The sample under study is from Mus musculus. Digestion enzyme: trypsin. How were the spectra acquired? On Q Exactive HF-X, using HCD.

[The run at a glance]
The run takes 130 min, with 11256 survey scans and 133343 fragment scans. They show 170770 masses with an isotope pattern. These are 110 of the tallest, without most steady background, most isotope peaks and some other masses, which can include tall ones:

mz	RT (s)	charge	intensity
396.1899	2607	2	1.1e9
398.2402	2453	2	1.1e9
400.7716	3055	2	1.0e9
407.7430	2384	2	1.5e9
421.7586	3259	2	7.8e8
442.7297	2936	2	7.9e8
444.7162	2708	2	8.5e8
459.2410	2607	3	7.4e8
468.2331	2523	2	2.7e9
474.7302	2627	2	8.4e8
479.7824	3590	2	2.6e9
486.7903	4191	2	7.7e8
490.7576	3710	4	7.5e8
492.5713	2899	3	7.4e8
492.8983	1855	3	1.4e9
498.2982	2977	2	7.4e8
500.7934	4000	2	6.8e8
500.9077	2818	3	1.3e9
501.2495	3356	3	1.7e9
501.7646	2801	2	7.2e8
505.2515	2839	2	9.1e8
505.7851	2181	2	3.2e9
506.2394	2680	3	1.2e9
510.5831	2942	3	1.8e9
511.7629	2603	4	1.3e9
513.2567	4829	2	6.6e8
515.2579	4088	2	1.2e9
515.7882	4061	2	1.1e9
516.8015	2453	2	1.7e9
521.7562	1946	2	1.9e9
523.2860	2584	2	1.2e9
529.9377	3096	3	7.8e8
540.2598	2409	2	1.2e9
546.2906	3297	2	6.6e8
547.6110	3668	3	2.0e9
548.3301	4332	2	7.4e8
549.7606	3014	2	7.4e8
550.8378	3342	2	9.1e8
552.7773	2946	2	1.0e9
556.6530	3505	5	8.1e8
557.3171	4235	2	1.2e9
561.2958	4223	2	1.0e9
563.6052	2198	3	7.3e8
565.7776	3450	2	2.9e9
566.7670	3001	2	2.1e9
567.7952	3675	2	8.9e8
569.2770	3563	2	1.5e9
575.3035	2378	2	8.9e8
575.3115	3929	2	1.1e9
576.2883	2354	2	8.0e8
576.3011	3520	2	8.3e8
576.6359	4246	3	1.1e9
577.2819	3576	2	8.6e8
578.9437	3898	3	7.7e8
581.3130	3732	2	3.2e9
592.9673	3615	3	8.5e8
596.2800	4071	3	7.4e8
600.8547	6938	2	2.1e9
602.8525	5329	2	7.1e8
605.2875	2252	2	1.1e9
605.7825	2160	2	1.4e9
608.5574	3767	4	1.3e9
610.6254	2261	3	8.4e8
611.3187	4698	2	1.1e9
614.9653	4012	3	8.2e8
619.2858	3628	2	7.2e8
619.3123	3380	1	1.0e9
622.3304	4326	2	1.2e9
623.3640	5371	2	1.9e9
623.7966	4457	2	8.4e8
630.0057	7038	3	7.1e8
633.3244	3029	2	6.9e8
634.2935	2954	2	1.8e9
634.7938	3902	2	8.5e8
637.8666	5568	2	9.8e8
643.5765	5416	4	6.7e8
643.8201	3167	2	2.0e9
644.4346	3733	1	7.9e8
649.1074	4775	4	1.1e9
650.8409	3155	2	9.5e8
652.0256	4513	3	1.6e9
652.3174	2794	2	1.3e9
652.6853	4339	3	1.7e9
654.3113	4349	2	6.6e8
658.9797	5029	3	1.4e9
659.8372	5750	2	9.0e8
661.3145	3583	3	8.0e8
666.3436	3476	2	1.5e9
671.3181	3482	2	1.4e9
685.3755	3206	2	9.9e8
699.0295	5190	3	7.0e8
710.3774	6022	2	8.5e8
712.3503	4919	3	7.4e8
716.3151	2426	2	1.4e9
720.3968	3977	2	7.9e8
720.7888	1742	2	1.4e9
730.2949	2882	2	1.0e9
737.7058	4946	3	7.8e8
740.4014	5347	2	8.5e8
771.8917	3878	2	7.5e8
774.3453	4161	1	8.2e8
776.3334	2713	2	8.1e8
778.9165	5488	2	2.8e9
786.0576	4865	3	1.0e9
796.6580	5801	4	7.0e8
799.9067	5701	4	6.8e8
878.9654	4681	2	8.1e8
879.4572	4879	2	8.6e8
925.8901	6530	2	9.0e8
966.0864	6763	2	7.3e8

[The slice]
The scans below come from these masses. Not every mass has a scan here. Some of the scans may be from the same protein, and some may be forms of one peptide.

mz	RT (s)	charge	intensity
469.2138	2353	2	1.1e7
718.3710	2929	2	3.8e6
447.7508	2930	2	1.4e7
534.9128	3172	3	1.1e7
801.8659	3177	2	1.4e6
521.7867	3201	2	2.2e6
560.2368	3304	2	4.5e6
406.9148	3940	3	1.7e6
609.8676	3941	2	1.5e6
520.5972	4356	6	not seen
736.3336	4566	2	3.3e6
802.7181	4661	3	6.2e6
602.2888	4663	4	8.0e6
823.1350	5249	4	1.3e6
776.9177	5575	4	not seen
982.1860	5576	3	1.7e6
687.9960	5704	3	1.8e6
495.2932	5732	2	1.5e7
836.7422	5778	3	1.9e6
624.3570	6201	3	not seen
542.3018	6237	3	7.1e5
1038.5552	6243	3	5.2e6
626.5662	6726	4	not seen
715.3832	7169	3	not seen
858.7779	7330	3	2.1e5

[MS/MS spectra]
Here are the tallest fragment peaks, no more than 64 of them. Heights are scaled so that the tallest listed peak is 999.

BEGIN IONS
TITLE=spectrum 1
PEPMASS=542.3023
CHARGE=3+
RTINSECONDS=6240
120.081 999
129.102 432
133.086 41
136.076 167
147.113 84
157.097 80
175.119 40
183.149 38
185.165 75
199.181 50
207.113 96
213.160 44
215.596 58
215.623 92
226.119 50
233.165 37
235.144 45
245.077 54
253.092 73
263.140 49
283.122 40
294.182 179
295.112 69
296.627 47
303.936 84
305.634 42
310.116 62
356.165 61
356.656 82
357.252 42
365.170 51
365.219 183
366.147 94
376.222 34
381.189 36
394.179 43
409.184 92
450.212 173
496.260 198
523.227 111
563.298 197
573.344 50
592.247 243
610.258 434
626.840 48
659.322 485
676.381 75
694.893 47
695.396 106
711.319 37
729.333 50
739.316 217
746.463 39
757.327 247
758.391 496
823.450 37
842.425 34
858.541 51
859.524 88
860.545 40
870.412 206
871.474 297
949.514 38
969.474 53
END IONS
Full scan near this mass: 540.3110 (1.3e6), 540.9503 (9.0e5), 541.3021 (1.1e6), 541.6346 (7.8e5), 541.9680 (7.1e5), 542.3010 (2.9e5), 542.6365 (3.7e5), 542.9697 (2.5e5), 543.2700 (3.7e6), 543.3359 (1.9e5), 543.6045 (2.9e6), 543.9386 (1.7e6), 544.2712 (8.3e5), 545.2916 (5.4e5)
Top candidate: AYKPGALTFLLSMGR
Est. probability: 90%
From: Ferroptosis suppressor protein 1 (Aifm2, Q8BUE4)
What each peak is:
- 120.081: imm. F
- 136.076: imm. Y
- 175.119: y1
- 207.113: a2
- 226.119: int(PGA)
- 450.212: y4
- 563.298: y5
- 676.381: y6
- 823.450: y7
- 949.514: b9

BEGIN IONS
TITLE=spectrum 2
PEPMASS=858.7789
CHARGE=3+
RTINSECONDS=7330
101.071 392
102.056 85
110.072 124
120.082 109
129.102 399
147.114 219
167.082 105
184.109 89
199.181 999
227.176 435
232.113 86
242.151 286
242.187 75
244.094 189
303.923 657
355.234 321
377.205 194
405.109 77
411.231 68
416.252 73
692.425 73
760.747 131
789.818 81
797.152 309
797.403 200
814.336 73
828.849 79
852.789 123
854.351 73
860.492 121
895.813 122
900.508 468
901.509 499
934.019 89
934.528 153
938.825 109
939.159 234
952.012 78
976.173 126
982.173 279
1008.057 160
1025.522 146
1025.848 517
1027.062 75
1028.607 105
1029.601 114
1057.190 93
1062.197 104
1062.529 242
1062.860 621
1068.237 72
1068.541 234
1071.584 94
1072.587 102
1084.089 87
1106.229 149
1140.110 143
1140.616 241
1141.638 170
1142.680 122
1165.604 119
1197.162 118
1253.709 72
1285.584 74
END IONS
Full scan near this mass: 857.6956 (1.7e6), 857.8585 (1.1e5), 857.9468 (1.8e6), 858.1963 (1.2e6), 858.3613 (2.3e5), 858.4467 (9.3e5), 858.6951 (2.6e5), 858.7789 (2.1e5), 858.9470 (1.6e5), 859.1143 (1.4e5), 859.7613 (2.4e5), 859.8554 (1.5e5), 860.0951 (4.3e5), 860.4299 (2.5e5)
Top candidate: DQYNWFFLARPTTFAVIENLK at M+1
Est. probability: 80%
From: C1GALT1-specific chaperone 1 (C1galt1c1, Q9JMG2), if the peptide is right
What each peak is:
- 101.071: imm. Q
- 102.056: imm. E
- 120.082: imm. F
- 129.102: y1-H2O
- 147.114: y1
- 242.187: y2-H2O
- 244.094: b2
- 854.351: b6
- 860.492: y15²⁺
- 934.019: y16²⁺
- 934.528: y16²⁺+i
- 1027.062: y17²⁺
- 1084.089: y18²⁺
- 1165.604: y19²⁺

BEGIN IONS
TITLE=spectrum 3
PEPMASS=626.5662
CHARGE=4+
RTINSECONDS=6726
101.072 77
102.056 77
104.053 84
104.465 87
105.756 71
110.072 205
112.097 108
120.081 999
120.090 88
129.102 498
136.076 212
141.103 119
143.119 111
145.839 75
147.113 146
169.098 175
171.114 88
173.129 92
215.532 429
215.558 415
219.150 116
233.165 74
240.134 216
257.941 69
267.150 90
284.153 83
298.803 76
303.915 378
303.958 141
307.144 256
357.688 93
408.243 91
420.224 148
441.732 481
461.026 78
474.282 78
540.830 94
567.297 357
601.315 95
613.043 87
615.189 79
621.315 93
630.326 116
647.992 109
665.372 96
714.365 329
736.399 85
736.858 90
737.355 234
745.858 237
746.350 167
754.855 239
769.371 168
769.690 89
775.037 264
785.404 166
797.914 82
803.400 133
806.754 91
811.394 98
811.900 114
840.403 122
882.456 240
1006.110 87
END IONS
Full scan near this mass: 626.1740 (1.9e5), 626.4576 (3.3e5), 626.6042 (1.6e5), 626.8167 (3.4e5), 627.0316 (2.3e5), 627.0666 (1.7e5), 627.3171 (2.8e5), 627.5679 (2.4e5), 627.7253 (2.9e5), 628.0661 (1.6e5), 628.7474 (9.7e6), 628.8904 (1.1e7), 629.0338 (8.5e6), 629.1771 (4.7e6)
Top candidate: EKLTELMFEHYSIPAFFLC[+57.0215]K
Est. probability: 90%
From: Actin-like protein 6A (Actl6a, Q9Z2N8)
What each peak is:
- 102.056: a1
- 104.053: imm. M
- 110.072: imm. H
- 120.081: imm. F
- 129.102: y1-H2O
- 136.076: imm. Y
- 141.103: int(PA-CO)
- 147.113: y1
- 169.098: int(PA)
- 240.134: b2-H2O
- 284.153: y4²⁺
- 307.144: y2
- 357.688: y5²⁺
- 420.224: y3
- 441.732: y7²⁺
- 567.297: y4
- 601.315: b5
- 714.365: y5
- 745.858: b12-H2O²⁺
- 746.350: b12-NH3²⁺
- 754.855: b12²⁺
- 785.404: y6
- 811.394: b13²⁺
- 811.900: b13²⁺+i
- 882.456: y7

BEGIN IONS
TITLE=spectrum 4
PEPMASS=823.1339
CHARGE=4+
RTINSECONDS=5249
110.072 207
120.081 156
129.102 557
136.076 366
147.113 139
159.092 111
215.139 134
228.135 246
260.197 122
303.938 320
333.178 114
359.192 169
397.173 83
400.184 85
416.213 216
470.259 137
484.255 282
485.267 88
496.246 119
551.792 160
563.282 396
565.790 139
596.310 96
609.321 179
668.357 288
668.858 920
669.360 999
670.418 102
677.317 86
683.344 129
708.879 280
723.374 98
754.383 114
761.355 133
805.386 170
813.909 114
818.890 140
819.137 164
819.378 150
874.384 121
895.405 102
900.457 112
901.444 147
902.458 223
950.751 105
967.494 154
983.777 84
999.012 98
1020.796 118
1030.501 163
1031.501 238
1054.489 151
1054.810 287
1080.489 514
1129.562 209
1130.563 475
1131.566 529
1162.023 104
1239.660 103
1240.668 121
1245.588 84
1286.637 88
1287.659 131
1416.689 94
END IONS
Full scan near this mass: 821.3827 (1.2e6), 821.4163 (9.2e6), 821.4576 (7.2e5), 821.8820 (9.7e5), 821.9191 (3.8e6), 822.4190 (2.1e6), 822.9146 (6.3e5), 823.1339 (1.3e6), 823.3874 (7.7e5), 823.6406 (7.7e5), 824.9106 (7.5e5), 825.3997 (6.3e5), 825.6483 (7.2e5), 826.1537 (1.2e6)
Top candidate: KTLVLDC[+57.0215]HYPEDEIGHEDEAESDIFSIK
Est. probability: 90%
From: Complement component 1 Q subcomponent-binding protein, mitochondrial (C1qbp, O35658)
What each peak is:
- 110.072: imm. H
- 120.081: imm. F
- 129.102: y1-H2O
- 136.076: imm. Y
- 147.113: y1
- 260.197: y2
- 484.255: b8²⁺
- 565.790: b9²⁺
- 670.418: b6
- 818.890: prec-NH3⁴⁺
- 819.137: prec-NH3⁴⁺+i
- 967.494: b8
- 1020.796: y26³⁺
- 1054.489: y27³⁺
- 1080.489: y19²⁺
- 1130.563: b9
- 1131.566: b9+i
- 1162.023: y20²⁺

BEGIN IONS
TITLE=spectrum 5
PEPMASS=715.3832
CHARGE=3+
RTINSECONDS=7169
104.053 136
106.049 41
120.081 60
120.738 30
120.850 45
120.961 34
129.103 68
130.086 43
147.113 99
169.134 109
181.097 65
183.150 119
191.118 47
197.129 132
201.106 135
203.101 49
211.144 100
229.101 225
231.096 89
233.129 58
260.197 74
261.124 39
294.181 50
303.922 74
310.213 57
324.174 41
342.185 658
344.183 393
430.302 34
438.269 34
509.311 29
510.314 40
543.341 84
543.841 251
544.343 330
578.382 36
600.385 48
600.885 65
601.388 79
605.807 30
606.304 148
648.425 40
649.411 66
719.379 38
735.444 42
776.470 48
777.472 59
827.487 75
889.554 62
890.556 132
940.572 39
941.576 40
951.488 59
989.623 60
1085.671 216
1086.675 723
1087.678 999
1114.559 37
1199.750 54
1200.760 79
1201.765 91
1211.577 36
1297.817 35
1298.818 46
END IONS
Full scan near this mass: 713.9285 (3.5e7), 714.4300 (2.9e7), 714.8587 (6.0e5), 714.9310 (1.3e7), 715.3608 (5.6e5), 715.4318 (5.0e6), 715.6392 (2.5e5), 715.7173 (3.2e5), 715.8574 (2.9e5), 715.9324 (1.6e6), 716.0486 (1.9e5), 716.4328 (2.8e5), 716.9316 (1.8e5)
Top candidate: unknown
Seems to contain ions of: MPIPVIQAFGILK, charge 2, m/z 713.93; its peaks: y1 147.113, b2 229.101, y2 260.197, b3 342.185, y4 430.302, y7 776.470, y8 889.554, y10 1085.671

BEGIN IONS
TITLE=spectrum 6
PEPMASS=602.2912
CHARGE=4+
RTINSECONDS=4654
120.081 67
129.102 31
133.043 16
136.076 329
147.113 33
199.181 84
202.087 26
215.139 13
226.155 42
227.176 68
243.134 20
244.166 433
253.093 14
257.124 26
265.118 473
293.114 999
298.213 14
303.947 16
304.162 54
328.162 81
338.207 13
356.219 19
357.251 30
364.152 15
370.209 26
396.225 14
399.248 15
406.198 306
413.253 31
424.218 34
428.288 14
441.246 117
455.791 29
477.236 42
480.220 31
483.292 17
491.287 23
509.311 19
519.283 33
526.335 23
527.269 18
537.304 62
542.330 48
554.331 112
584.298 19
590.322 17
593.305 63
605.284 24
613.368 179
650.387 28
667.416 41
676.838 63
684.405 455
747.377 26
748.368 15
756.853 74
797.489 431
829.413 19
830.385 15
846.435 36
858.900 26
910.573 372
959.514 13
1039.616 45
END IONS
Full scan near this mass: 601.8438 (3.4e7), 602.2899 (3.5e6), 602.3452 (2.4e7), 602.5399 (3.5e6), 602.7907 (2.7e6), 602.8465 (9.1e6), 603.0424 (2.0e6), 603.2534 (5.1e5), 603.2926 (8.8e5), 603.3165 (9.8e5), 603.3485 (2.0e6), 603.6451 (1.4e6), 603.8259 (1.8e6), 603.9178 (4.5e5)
Top candidate: DHINLPGFC[+57.0215]GQNPLRGPNDER
Est. probability: 90%
From: Purine nucleoside phosphorylase (Pnp, P23492)
What each peak is:
- 120.081: imm. F
- 133.043: imm. C(cam)
- 253.093: b2
- 304.162: y2
- 480.220: b4
- 527.269: y9²⁺
- 584.298: y10²⁺
- 593.305: b5
- 605.284: y16³⁺
- 676.838: y12²⁺
- 747.377: b7
- 756.853: y13²⁺
- 830.385: y14²⁺
- 858.900: y15²⁺
Probably mixed in: YEILAANAIPK, charge 2, m/z 601.84; its peaks: y1 147.113, y2 244.166, b2 293.114, y3 357.251, b3 406.198, y4 428.288, b4 519.283, y5 542.330, b5 590.322, y6 613.368, y7 684.405, y8 797.489, b8 846.435, y9 910.573, b9 959.514, y10 1039.616

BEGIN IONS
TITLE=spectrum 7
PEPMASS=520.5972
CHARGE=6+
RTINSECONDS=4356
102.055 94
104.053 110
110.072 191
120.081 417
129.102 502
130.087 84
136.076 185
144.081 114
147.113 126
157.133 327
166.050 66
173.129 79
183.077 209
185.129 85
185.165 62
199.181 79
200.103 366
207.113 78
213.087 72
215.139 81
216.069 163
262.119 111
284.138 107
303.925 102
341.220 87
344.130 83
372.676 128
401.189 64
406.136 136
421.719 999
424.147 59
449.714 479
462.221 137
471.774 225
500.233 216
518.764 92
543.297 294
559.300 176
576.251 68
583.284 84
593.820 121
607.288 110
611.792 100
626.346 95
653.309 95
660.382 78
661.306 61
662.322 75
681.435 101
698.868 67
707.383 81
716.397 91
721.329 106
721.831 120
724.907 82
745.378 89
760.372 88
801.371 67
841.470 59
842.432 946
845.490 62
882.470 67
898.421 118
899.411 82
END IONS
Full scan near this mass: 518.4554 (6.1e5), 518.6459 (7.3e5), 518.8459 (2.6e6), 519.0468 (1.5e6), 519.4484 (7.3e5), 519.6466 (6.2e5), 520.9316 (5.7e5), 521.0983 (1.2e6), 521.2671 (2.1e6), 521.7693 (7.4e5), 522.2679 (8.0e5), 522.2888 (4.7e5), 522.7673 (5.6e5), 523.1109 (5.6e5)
Top candidate: ALSDHHVYLEGTLLKPN[+0.9840]MVTPGHAC[+57.0215]TQK
Est. probability: 90%
From: Fructose-bisphosphate aldolase A (Aldoa, P05064)
What each peak is:
- 102.055: imm. E
- 104.053: imm. M
- 110.072: imm. H
- 129.102: y1-H2O
- 130.087: y1-NH3
- 136.076: imm. Y
- 147.113: y1
- 157.133: a2
- 185.129: b2
- 344.130: int(PN[+0.9840]M)
- 372.676: y6²⁺
- 401.189: y7²⁺
- 449.714: y8²⁺
- 462.221: b8²⁺
- 500.233: y9²⁺
- 518.764: b9²⁺
- 583.284: b10²⁺
- 607.288: y5
- 611.792: b11²⁺
- 653.309: b12-H2O²⁺
- 661.306: b6
- 662.322: b12²⁺
- 721.329: y13²⁺
- 721.831: y13²⁺+i
- 760.372: b7
- 801.371: y7
- 898.421: y8

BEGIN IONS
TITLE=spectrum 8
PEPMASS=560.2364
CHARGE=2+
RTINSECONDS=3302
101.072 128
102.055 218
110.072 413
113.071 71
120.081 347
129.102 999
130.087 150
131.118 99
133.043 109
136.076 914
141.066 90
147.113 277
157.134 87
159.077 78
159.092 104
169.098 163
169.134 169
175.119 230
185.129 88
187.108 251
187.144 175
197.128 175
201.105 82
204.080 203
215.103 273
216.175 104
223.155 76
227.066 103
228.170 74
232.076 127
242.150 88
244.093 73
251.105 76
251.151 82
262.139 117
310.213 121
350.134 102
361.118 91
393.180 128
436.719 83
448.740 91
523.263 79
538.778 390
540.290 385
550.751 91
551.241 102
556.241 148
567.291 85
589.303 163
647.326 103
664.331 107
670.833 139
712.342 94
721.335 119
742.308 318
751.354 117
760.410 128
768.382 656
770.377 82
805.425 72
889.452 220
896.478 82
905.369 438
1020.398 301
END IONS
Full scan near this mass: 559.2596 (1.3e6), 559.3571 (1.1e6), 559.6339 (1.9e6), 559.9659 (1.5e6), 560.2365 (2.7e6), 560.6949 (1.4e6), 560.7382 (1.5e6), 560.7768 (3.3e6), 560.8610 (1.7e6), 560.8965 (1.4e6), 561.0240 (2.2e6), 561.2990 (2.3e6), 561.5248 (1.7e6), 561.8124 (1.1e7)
Top candidate: VDYGEYMDK
Est. probability: 99%
From: Single-stranded DNA-binding protein, mitochondrial (Ssbp1, Q9CYR0)
What each peak is:
- 102.055: imm. E
- 129.102: y1-H2O
- 130.087: y1-NH3
- 136.076: imm. Y
- 147.113: y1
- 187.108: a2
- 215.103: b2
- 262.139: y2
- 350.134: int(YGE)
- 393.180: y3
- 556.241: y4
- 742.308: y6
- 905.369: y7
- 1020.398: y8
Probably mixed in: C[+57.0215]AELEEELK, charge 2, m/z 560.76; its peaks: b2 232.076, b3 361.118, y5 647.326, y6 760.410, y7 889.452

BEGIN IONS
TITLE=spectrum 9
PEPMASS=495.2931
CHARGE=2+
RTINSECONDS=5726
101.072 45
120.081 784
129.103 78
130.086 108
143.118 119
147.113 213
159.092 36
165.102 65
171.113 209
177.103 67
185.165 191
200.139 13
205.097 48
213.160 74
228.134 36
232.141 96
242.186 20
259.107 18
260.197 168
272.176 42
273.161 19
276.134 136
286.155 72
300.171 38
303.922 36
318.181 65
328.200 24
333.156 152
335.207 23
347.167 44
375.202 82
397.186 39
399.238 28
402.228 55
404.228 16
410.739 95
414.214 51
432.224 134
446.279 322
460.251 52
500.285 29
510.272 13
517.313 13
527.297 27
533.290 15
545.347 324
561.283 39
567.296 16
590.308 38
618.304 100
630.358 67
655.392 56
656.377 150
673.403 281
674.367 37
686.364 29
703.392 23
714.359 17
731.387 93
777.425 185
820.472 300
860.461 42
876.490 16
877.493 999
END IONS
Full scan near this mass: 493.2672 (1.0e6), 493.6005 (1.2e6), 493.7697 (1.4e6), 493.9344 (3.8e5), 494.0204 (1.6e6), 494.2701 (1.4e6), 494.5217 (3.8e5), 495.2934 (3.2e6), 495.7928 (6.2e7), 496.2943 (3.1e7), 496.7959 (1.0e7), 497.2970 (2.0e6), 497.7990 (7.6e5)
Top candidate: LVFGLLN[+0.9840]GR
Est. probability: 85%
From: Purine nucleoside phosphorylase (Pnp, P23492)
What each peak is:
- 120.081: imm. F
- 185.165: a2
- 213.160: b2
- 232.141: y2
- 318.181: int(FGL)
- 347.167: y3
- 399.238: b4-H2O
- 460.251: y4
- 630.358: y6
- 777.425: y7
- 876.490: y8

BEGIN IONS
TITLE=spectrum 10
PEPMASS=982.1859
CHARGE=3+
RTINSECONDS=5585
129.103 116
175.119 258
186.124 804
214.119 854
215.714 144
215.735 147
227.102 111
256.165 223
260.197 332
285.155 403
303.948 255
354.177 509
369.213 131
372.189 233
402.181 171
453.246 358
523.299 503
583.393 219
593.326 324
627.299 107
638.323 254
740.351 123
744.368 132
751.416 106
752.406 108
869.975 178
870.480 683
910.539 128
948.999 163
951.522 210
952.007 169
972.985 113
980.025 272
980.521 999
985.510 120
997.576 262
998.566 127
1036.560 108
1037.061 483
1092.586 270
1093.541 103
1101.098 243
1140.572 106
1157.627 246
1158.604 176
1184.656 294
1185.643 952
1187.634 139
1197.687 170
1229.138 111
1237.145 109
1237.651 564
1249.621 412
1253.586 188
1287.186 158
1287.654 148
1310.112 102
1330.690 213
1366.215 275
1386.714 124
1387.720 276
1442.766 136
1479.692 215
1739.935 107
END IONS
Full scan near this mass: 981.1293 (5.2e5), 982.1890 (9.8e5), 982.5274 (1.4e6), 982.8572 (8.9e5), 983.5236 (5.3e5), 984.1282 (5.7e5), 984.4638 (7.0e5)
Top candidate: NVASVC[+57.0215]LQIGYPTVASVPHSIIN[+0.9840]GYKR
Est. probability: 99%
From: Large ribosomal subunit protein uL10 (Rplp0, P14869)
What each peak is:
- 175.119: y1
- 186.124: a2
- 214.119: b2
- 285.155: b3
- 354.177: b4-H2O
- 369.213: int(PTVA)
- 372.189: b4
- 402.181: int(C[+57.0215]LQ)
- 453.246: b5-H2O
- 523.299: y4
- 593.326: y10²⁺
- 638.323: y5
- 744.368: b7
- 751.416: y6
- 870.480: y16²⁺
- 951.522: y8
- 952.007: y17²⁺
- 980.521: y18²⁺
- 985.510: b9
- 1037.061: y19²⁺
- 1092.586: y20-NH3²⁺
- 1101.098: y20²⁺
- 1157.627: y21²⁺
- 1185.643: y10
- 1229.138: y22-NH3²⁺
- 1237.651: y22²⁺
- 1287.186: y23²⁺
- 1330.690: y24²⁺
- 1366.215: y25²⁺
- 1442.766: y13
- 1739.935: y16

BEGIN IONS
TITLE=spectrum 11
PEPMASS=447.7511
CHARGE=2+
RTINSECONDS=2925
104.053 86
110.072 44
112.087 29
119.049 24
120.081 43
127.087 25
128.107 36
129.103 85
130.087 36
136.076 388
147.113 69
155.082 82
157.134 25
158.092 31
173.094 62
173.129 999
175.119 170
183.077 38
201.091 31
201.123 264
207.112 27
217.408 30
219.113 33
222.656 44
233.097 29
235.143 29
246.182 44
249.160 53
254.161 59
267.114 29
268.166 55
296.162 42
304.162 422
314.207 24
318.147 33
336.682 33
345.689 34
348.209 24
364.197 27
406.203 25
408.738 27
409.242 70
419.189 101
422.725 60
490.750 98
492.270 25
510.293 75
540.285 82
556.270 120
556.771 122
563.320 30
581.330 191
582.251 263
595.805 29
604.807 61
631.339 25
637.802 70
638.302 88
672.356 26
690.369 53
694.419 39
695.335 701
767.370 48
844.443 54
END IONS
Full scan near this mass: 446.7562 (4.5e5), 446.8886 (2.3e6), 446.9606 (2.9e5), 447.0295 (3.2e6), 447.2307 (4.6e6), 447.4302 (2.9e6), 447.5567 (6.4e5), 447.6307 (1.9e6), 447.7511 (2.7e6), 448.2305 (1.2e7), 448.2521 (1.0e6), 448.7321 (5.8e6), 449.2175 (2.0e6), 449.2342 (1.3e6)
Top candidate: EAIATYVK
Est. probability: 99%
From: Protein SCO1 homolog, mitochondrial (Sco1, Q5SUC9)
What each peak is:
- 129.103: y1-H2O
- 130.087: y1-NH3
- 136.076: imm. Y
- 147.113: y1
- 173.094: a2
- 183.077: b2-H2O
- 201.091: b2
- 246.182: y2
- 296.162: b3-H2O
- 409.242: y3
- 510.293: y4
- 563.320: y5-H2O
- 581.330: y5
- 694.419: y6
Probably mixed in: SILYDER, charge 2, m/z 448.23; its peaks: y1 175.119, b2 201.123, y2 304.162, b3 314.207, y3 419.189, y4 582.251, y5 695.335

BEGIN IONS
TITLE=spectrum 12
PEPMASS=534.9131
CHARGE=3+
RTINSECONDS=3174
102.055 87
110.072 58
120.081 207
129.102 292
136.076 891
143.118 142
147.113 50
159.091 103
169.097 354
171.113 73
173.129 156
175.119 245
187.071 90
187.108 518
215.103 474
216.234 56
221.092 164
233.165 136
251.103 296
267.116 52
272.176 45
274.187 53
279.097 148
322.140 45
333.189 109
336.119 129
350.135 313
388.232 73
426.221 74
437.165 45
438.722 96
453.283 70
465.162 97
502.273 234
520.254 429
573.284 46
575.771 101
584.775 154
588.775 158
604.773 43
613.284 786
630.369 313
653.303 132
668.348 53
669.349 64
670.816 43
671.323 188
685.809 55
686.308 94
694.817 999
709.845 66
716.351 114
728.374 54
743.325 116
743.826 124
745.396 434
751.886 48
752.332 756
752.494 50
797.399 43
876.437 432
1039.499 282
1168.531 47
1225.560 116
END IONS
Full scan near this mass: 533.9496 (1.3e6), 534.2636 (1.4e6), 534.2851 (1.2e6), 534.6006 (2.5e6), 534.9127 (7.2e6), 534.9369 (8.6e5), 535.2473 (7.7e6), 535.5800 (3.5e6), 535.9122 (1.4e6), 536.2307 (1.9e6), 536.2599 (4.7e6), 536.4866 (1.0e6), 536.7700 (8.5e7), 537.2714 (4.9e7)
Against scan 8, the neutral mass is about 483.26 Da heavier. The peaks in common include scan 8's b2. Moved by the same mass: that scan's y1 to 630.369 (y5 here), y2 to 745.396 (y6 here), y3 to 876.437 (y7 here), y4 to 1039.499 (y8 here), y6 to 1225.560 (y10 here).
Top candidate: VDYGEYMDKNNVR
Est. probability: 99%
From: Single-stranded DNA-binding protein, mitochondrial (Ssbp1, Q9CYR0)
What each peak is:
- 102.055: imm. E
- 136.076: imm. Y
- 175.119: y1
- 187.071: int(GE)
- 187.108: a2
- 215.103: b2
- 221.092: int(YG)
- 251.103: int(DY-CO)
- 274.187: y2
- 279.097: int(DY)
- 336.119: int(DYG)
- 350.135: int(YGE)
- 388.232: y3
- 438.722: y7²⁺
- 465.162: int(DYGE)
- 502.273: y4
- 520.254: y8²⁺
- 575.771: y9-H2O²⁺
- 584.775: y9²⁺
- 604.773: y10-NH3²⁺
- 613.284: y10²⁺
- 630.369: y5
- 685.809: y11-H2O²⁺
- 686.308: y11-NH3²⁺
- 694.817: y11²⁺
- 728.374: y6-NH3
- 743.325: y12-H2O²⁺
- 743.826: y12-H2O²⁺+i
- 745.396: y6
- 752.332: y12²⁺
- 876.437: y7
- 1039.499: y8
- 1225.560: y10

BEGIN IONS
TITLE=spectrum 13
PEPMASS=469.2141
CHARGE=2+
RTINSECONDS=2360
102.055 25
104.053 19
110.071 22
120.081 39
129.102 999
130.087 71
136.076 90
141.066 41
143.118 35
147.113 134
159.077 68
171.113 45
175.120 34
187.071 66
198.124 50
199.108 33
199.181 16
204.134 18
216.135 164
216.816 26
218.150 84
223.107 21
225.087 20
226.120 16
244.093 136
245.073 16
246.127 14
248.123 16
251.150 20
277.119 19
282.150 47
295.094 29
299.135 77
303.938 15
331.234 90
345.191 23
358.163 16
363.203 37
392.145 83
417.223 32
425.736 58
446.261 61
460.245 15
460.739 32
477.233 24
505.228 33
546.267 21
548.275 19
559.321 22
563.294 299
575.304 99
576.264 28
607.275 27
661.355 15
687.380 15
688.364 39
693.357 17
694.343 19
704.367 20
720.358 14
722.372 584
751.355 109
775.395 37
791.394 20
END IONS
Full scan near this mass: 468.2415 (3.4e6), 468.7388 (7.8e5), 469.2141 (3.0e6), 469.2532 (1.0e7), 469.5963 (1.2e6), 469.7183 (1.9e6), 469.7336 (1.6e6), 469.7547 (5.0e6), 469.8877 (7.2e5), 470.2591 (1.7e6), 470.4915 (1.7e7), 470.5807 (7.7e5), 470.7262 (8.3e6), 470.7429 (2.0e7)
Top candidate: GEGMPQYR
Est. probability: 95%
From: DnaJ homolog subfamily A member 2 (Dnaja2, Q9QYJ0)
What each peak is:
- 102.055: imm. E
- 104.053: imm. M
- 136.076: imm. Y
- 159.077: a2
- 175.120: y1
- 187.071: b2
- 244.093: b3
- 282.150: y4²⁺
- 546.267: y4-NH3
- 563.294: y4
- 751.355: y6
Probably mixed in: SKFEDLAK, charge 2, m/z 469.25; its peaks: y1 147.113, b2 216.135, y2 218.150, y3 331.234, b3 363.203, y4 446.261, y5 575.304, b5 607.275, b6 720.358, y6 722.372, b7 791.394

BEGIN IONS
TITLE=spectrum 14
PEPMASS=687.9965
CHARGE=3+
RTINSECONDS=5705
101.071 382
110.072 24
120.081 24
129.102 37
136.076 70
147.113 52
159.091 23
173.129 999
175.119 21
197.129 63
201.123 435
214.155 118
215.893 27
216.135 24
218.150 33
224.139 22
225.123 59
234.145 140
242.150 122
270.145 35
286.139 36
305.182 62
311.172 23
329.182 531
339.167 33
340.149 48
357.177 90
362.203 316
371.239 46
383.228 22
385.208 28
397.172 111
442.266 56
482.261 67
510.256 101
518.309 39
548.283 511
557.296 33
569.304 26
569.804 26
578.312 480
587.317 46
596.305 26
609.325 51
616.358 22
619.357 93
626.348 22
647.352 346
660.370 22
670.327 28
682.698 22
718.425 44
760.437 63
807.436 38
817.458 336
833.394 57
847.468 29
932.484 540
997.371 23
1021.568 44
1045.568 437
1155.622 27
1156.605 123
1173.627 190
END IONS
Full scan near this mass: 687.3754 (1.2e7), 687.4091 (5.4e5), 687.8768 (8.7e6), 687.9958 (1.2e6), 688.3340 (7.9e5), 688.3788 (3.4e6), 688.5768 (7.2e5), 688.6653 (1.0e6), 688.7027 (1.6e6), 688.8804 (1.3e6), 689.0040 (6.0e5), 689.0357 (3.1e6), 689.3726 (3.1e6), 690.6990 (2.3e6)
Top candidate: FHMYEGYSLSEVTFPVR
Est. probability: 90%
From: a variant or close relative of Purine nucleoside phosphorylase (Pnp, P23492)
What each peak is:
- 110.072: imm. H
- 120.081: imm. F
- 136.076: imm. Y
- 175.119: y1
- 371.239: y3
- 518.309: y4
- 619.357: y5
- 718.425: y6
- 847.468: y7
Probably mixed in: HSQFIGYPITLFVEKER, charge 3, m/z 688.70; its peaks: y5 660.370, b6 670.327, y6 807.436, b7 833.394, y8 1021.568

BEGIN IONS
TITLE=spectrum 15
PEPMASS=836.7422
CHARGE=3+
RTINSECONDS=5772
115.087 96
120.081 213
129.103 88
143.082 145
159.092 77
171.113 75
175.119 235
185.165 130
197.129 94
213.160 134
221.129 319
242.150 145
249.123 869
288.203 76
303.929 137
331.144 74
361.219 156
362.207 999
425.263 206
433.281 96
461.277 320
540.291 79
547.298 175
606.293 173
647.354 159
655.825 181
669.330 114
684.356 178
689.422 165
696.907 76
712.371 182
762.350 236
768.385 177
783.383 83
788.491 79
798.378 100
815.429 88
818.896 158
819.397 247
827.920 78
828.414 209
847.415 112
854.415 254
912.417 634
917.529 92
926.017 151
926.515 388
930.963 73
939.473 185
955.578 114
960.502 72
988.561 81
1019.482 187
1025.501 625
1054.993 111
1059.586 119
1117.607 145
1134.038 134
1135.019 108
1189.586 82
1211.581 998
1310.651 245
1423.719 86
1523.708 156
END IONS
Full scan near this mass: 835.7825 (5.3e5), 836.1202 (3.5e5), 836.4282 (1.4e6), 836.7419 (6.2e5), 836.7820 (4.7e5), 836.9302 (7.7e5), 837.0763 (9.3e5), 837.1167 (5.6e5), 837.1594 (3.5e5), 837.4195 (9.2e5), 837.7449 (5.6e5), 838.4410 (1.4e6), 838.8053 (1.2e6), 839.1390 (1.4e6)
Top candidate: AAVGTAC[+57.0215]GLALGNYNDLYHWSVR
Est. probability: 99%
From: Acetoacetyl-CoA synthetase (Aacs, Q9D2R0)
What each peak is:
- 115.087: a2
- 143.082: b2
- 159.092: imm. W
- 175.119: y1
- 242.150: b3
- 331.144: int(C[+57.0215]GL)
- 361.219: y3
- 547.298: y4
- 684.356: y5
- 762.350: y12²⁺
- 783.383: b9-H2O
- 818.896: y13²⁺
- 819.397: y13²⁺+i
- 847.415: y6
- 854.415: y14²⁺
- 930.963: y16-NH3²⁺
- 939.473: y16²⁺
- 960.502: y7
- 1019.482: y17²⁺
- 1054.993: y18²⁺
- 1134.038: y20²⁺
- 1189.586: y9
- 1523.708: y12
Probably mixed in: TFLVWINEEDHLR, charge 2, m/z 836.43; its peaks: b2 249.123, y2 288.203, b3 362.207, y3 425.263, b4 461.277, y4 540.291, b5 647.354, y5 669.330, y6 798.378, y7 912.417, y8 1025.501, y9 1211.581, y10 1310.651

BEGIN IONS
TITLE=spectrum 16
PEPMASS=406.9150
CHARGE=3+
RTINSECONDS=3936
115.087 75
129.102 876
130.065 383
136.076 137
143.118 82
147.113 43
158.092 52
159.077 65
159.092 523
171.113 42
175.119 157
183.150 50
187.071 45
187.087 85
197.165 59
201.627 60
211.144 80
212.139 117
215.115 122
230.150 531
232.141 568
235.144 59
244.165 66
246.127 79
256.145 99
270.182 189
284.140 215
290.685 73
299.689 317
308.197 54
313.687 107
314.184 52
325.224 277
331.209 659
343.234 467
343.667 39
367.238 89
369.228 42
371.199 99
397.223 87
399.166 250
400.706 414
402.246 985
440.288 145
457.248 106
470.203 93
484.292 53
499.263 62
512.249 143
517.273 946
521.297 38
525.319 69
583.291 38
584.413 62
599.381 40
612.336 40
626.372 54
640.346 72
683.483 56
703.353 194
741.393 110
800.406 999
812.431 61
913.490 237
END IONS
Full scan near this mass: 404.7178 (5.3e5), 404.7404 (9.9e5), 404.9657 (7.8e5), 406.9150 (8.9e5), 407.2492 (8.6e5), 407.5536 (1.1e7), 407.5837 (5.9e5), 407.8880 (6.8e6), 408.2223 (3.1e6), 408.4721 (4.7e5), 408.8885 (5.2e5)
Top candidate: VYC[+57.0215]IVLVKPK
Est. probability: 85%
From: C1GALT1-specific chaperone 1 (C1galt1c1, Q9JMG2)
What each peak is:
- 129.102: y1-H2O
- 136.076: imm. Y
- 147.113: y1
- 235.144: a2
- 244.165: y2
- 584.413: y5
- 683.483: y6

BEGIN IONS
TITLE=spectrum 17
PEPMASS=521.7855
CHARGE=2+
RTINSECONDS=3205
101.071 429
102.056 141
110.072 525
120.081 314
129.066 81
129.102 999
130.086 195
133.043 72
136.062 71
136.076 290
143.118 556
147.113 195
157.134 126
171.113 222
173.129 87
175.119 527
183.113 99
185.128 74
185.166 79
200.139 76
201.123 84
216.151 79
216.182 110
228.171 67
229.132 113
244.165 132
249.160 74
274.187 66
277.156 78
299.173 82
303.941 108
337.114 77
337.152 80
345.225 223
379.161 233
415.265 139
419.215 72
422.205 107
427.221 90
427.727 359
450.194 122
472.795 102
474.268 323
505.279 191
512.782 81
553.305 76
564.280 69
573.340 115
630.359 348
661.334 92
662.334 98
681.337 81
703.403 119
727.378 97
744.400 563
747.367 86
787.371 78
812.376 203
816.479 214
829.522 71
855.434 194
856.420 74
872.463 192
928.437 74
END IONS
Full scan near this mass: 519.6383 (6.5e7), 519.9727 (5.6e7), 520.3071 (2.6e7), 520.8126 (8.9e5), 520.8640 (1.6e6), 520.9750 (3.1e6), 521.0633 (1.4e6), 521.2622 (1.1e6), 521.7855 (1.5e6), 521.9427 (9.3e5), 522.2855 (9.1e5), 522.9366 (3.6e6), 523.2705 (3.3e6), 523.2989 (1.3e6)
Top candidate: GLQNGVEGLR
Est. probability: 99%
From: L-2-hydroxyglutarate dehydrogenase, mitochondrial (L2hgdh, Q91YP0)
What each peak is:
- 101.071: imm. Q
- 102.056: imm. E
- 143.118: a2
- 171.113: b2
- 175.119: y1
- 299.173: b3
- 345.225: y3
- 427.727: y8-H2O²⁺
- 474.268: y4
- 512.782: prec-H2O²⁺
- 573.340: y5
- 630.359: y6
- 727.378: y7-NH3
- 744.400: y7
- 855.434: y8-NH3
- 872.463: y8

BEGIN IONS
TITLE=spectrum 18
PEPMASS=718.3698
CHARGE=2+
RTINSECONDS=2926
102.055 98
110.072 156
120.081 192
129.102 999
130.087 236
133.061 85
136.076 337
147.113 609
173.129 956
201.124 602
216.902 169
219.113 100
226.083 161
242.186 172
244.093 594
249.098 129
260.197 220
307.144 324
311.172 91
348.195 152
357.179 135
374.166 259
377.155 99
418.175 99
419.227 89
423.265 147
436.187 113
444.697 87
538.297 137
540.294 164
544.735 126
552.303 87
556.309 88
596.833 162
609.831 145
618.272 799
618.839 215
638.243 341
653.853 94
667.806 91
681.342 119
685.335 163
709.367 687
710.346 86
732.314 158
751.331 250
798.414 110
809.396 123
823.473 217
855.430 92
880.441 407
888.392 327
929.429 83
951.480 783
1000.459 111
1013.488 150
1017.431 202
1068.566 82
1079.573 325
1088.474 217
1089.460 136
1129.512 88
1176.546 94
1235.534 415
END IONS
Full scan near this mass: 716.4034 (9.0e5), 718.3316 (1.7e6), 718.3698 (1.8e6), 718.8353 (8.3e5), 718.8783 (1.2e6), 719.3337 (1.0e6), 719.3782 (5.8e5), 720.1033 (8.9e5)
Top candidate: ENLKAAQEEYIK
Est. probability: 90%
From: Fructose-bisphosphate aldolase A (Aldoa, P05064)
What each peak is:
- 102.055: a1
- 129.102: y1-H2O
- 130.087: y1-NH3
- 136.076: imm. Y
- 147.113: y1
- 226.083: b2-H2O
- 242.186: y2-H2O
- 244.093: b2
- 260.197: y2
- 357.179: b3
- 423.265: y3
- 538.297: b5-H2O
- 540.294: y9²⁺
- 552.303: y4
- 556.309: b5
- 596.833: y10²⁺
- 653.853: y11²⁺
- 681.342: y5
- 709.367: prec-H2O²⁺
- 809.396: y6
- 880.441: y7
- 951.480: y8
- 1013.488: b9
- 1079.573: y9
- 1176.546: b10

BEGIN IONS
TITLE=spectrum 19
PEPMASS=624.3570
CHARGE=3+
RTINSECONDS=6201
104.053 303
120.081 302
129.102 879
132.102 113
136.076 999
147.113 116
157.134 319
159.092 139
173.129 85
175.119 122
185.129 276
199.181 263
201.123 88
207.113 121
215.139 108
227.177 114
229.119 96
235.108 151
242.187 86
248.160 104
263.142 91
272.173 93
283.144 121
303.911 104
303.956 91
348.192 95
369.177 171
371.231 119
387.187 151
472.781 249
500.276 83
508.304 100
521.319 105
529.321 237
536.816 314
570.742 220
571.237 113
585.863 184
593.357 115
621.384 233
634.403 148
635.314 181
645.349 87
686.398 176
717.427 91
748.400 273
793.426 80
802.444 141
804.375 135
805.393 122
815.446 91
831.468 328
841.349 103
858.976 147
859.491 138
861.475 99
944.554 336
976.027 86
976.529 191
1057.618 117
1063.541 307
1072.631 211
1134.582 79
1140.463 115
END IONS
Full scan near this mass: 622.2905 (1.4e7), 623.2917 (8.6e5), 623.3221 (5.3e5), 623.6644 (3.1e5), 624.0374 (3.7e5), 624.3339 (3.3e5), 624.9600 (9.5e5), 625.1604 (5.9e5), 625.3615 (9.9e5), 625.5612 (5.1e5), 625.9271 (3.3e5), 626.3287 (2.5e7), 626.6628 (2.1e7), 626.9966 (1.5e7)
Top candidate: LDGTIWLGPNAVLAFKR
Est. probability: 99%
From: L-2-hydroxyglutarate dehydrogenase, mitochondrial (L2hgdh, Q91YP0)
What each peak is:
- 120.081: imm. F
- 159.092: imm. W
- 175.119: y1
- 201.123: a2
- 229.119: b2
- 369.177: b4-H2O
- 387.187: b4
- 500.276: b5
- 508.304: y9²⁺
- 521.319: y4
- 536.816: y10²⁺
- 593.357: y11²⁺
- 634.403: y5
- 686.398: y12²⁺
- 1072.631: y10

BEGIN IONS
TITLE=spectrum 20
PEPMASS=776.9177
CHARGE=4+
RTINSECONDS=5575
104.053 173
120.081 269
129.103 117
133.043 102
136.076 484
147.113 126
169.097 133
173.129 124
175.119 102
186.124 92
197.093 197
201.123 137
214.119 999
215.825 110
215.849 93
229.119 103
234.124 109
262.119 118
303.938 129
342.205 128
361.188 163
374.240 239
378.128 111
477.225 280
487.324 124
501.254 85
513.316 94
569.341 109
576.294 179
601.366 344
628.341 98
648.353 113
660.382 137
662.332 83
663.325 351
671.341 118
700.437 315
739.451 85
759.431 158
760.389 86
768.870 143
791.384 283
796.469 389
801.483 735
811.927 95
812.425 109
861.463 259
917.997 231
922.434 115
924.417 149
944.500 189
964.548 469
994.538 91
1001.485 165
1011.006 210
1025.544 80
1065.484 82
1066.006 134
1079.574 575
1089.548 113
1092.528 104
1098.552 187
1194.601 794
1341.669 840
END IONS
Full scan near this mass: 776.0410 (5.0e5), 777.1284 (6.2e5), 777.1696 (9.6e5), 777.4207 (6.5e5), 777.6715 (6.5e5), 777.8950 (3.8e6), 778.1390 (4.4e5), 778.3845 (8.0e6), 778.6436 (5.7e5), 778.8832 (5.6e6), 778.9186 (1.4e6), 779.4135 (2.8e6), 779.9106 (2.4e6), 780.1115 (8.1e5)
Top candidate: WLLQHTEYRPQVAVIC[+57.0215]GSGLGGLTAHLK
Est. probability: 90%
From: Purine nucleoside phosphorylase (Pnp, P23492)
What each peak is:
- 129.103: y1-H2O
- 133.043: imm. C(cam)
- 136.076: imm. Y
- 147.113: y1
- 569.341: y5
- 739.451: y7
- 796.469: y8
- 811.927: b13²⁺
- 812.425: b13²⁺+i
- 861.463: b14²⁺
- 917.997: b15²⁺
- 1089.548: b19-H2O²⁺
- 1098.552: b19²⁺

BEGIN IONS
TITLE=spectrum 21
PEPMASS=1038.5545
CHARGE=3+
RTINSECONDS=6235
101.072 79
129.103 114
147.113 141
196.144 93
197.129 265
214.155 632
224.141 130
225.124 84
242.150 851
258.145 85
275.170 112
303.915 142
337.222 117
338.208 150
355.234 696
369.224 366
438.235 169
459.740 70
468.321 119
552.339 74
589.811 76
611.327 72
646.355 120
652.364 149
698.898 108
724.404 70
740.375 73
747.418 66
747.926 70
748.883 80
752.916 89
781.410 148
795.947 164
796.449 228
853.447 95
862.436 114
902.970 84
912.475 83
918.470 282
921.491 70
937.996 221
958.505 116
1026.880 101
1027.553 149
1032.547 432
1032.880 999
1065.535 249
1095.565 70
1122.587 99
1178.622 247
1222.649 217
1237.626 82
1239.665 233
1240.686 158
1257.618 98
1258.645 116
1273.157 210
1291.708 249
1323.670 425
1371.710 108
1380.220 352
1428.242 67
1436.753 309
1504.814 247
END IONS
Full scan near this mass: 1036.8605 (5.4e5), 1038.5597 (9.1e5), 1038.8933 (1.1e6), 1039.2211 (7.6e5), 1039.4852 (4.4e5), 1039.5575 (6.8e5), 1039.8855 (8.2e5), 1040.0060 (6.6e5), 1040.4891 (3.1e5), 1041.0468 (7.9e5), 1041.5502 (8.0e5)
Top candidate: QLLLTADDRVNPC[+57.0215]IGGVILFHETLYQK
Est. probability: 99%
From: Fructose-bisphosphate aldolase A (Aldoa, P05064)
What each peak is:
- 101.072: a1
- 129.103: y1-H2O
- 147.113: y1
- 214.155: a2
- 224.141: b2-H2O
- 225.124: b2-NH3
- 242.150: b2
- 258.145: y2-NH3
- 275.170: y2
- 337.222: b3-H2O
- 338.208: b3-NH3
- 355.234: b3
- 438.235: y3
- 459.740: y7²⁺
- 468.321: b4
- 552.339: b5-NH3
- 589.811: y9²⁺
- 611.327: b11-H2O²⁺
- 646.355: y10²⁺
- 652.364: y5
- 724.404: y12²⁺
- 740.375: b13-NH3²⁺
- 748.883: b13²⁺
- 752.916: y13²⁺
- 781.410: y6
- 862.436: b16²⁺
- 902.970: b17-H2O²⁺
- 918.470: y7
- 937.996: y16²⁺
- 1032.547: prec-H2O³⁺
- 1032.880: prec-NH3³⁺
- 1065.535: y8
- 1122.587: y19²⁺
- 1178.622: y9
- 1222.649: b11-NH3
- 1237.626: y21²⁺
- 1239.665: b11
- 1273.157: y22²⁺
- 1291.708: y10
- 1323.670: y23²⁺
- 1371.710: y24-NH3²⁺
- 1380.220: y24²⁺
- 1428.242: y25-NH3²⁺
- 1436.753: y25²⁺
- 1504.814: y13

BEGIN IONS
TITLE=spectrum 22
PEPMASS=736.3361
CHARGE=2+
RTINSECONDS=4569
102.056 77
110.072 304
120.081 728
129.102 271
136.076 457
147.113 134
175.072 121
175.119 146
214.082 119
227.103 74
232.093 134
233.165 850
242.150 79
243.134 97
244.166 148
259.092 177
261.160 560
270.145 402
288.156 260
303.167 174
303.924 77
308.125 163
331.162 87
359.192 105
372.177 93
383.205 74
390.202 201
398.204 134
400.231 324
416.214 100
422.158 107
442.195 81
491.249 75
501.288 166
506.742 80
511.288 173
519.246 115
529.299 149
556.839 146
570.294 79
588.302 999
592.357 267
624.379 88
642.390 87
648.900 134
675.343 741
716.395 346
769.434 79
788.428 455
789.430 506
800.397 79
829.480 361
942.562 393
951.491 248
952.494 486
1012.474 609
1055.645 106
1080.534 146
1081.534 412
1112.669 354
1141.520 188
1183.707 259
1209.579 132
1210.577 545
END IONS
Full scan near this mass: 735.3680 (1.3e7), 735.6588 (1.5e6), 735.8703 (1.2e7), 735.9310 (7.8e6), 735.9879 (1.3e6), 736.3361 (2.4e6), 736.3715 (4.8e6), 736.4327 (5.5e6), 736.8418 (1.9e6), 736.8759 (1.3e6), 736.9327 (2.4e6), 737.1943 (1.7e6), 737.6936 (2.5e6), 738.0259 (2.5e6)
Top candidate: SSGVEPDDYFLSR
Est. probability: 99%
From: Nuclease EXOG, mitochondrial (Exog, Q8C163)
What each peak is:
- 102.056: imm. E
- 120.081: imm. F
- 136.076: imm. Y
- 175.072: b2
- 175.119: y1
- 214.082: b3-H2O
- 232.093: b3
- 303.167: a4
- 331.162: b4
- 442.195: b5-H2O
- 506.742: y8²⁺
- 800.397: y6
- 1012.474: y8
- 1141.520: y9
Probably mixed in: SSIAGLLLKPTNEK, charge 2, m/z 735.93; its peaks: y1 147.113, b3 288.156, b4 359.192, y3 390.202, b5 416.214, y4 491.249, b6 529.299, y5 588.302, y6 716.395, y7 829.480, y8 942.562, y9 1055.645, y10 1112.669, y11 1183.707

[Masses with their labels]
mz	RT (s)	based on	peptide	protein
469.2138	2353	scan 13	GEGMPQYR	Dnaja2
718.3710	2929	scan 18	ENLKAAQEEYIK	Aldoa
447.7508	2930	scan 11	EAIATYVK	Sco1
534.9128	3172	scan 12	VDYGEYMDKNNVR	Ssbp1
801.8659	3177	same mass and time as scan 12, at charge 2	VDYGEYMDKNNVR	Ssbp1
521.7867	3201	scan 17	GLQNGVEGLR	L2hgdh
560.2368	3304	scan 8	VDYGEYMDK	Ssbp1
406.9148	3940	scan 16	VYC[+57.0215]IVLVKPK	C1galt1c1
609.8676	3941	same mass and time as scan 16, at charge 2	VYC[+57.0215]IVLVKPK	C1galt1c1
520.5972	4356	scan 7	ALSDHHVYLEGTLLKPN[+0.9840]MVTPGHAC[+57.0215]TQK	Aldoa
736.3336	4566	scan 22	SSGVEPDDYFLSR	Exog
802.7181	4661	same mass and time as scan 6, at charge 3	DHINLPGFC[+57.0215]GQNPLRGPNDER	Pnp
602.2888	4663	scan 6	DHINLPGFC[+57.0215]GQNPLRGPNDER	Pnp
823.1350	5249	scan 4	KTLVLDC[+57.0215]HYPEDEIGHEDEAESDIFSIK	C1qbp
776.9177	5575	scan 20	WLLQHTEYRPQVAVIC[+57.0215]GSGLGGLTAHLK	Pnp
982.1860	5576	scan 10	NVASVC[+57.0215]LQIGYPTVASVPHSIIN[+0.9840]GYKR	Rplp0
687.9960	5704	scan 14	FHMYEGYSLSEVTFPVR	a variant or close relative of Pnp
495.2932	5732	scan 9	LVFGLLN[+0.9840]GR	Pnp
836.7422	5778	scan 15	AAVGTAC[+57.0215]GLALGNYNDLYHWSVR	Aacs
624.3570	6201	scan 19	LDGTIWLGPNAVLAFKR	L2hgdh
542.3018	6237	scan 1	AYKPGALTFLLSMGR	Aifm2
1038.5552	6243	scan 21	QLLLTADDRVNPC[+57.0215]IGGVILFHETLYQK	Aldoa
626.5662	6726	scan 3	EKLTELMFEHYSIPAFFLC[+57.0215]K	Actl6a
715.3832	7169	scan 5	not assigned	-
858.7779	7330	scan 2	DQYNWFFLARPTTFAVIENLK at M+1 (uncertain)	C1galt1c1, if the peptide is right

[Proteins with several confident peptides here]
- Scans 6, 9, 14 and 20: 4 peptides of Purine nucleoside phosphorylase (Pnp, P23492) or of its close relatives.
- Scans 7, 18 and 21: 3 peptides of Fructose-bisphosphate aldolase A (Aldoa, P05064). These scans cover residues 61-87, 216-243 and 319-330 of its 364 residues.
- Scans 8 and 12: 2 peptides of Single-stranded DNA-binding protein, mitochondrial (Ssbp1, Q9CYR0). These scans cover residues 114-126 of its 152 residues.
- Scans 17 and 19: 2 peptides of L-2-hydroxyglutarate dehydrogenase, mitochondrial (L2hgdh, Q91YP0). These scans cover residues 157-166 and 320-336 of its 464 residues.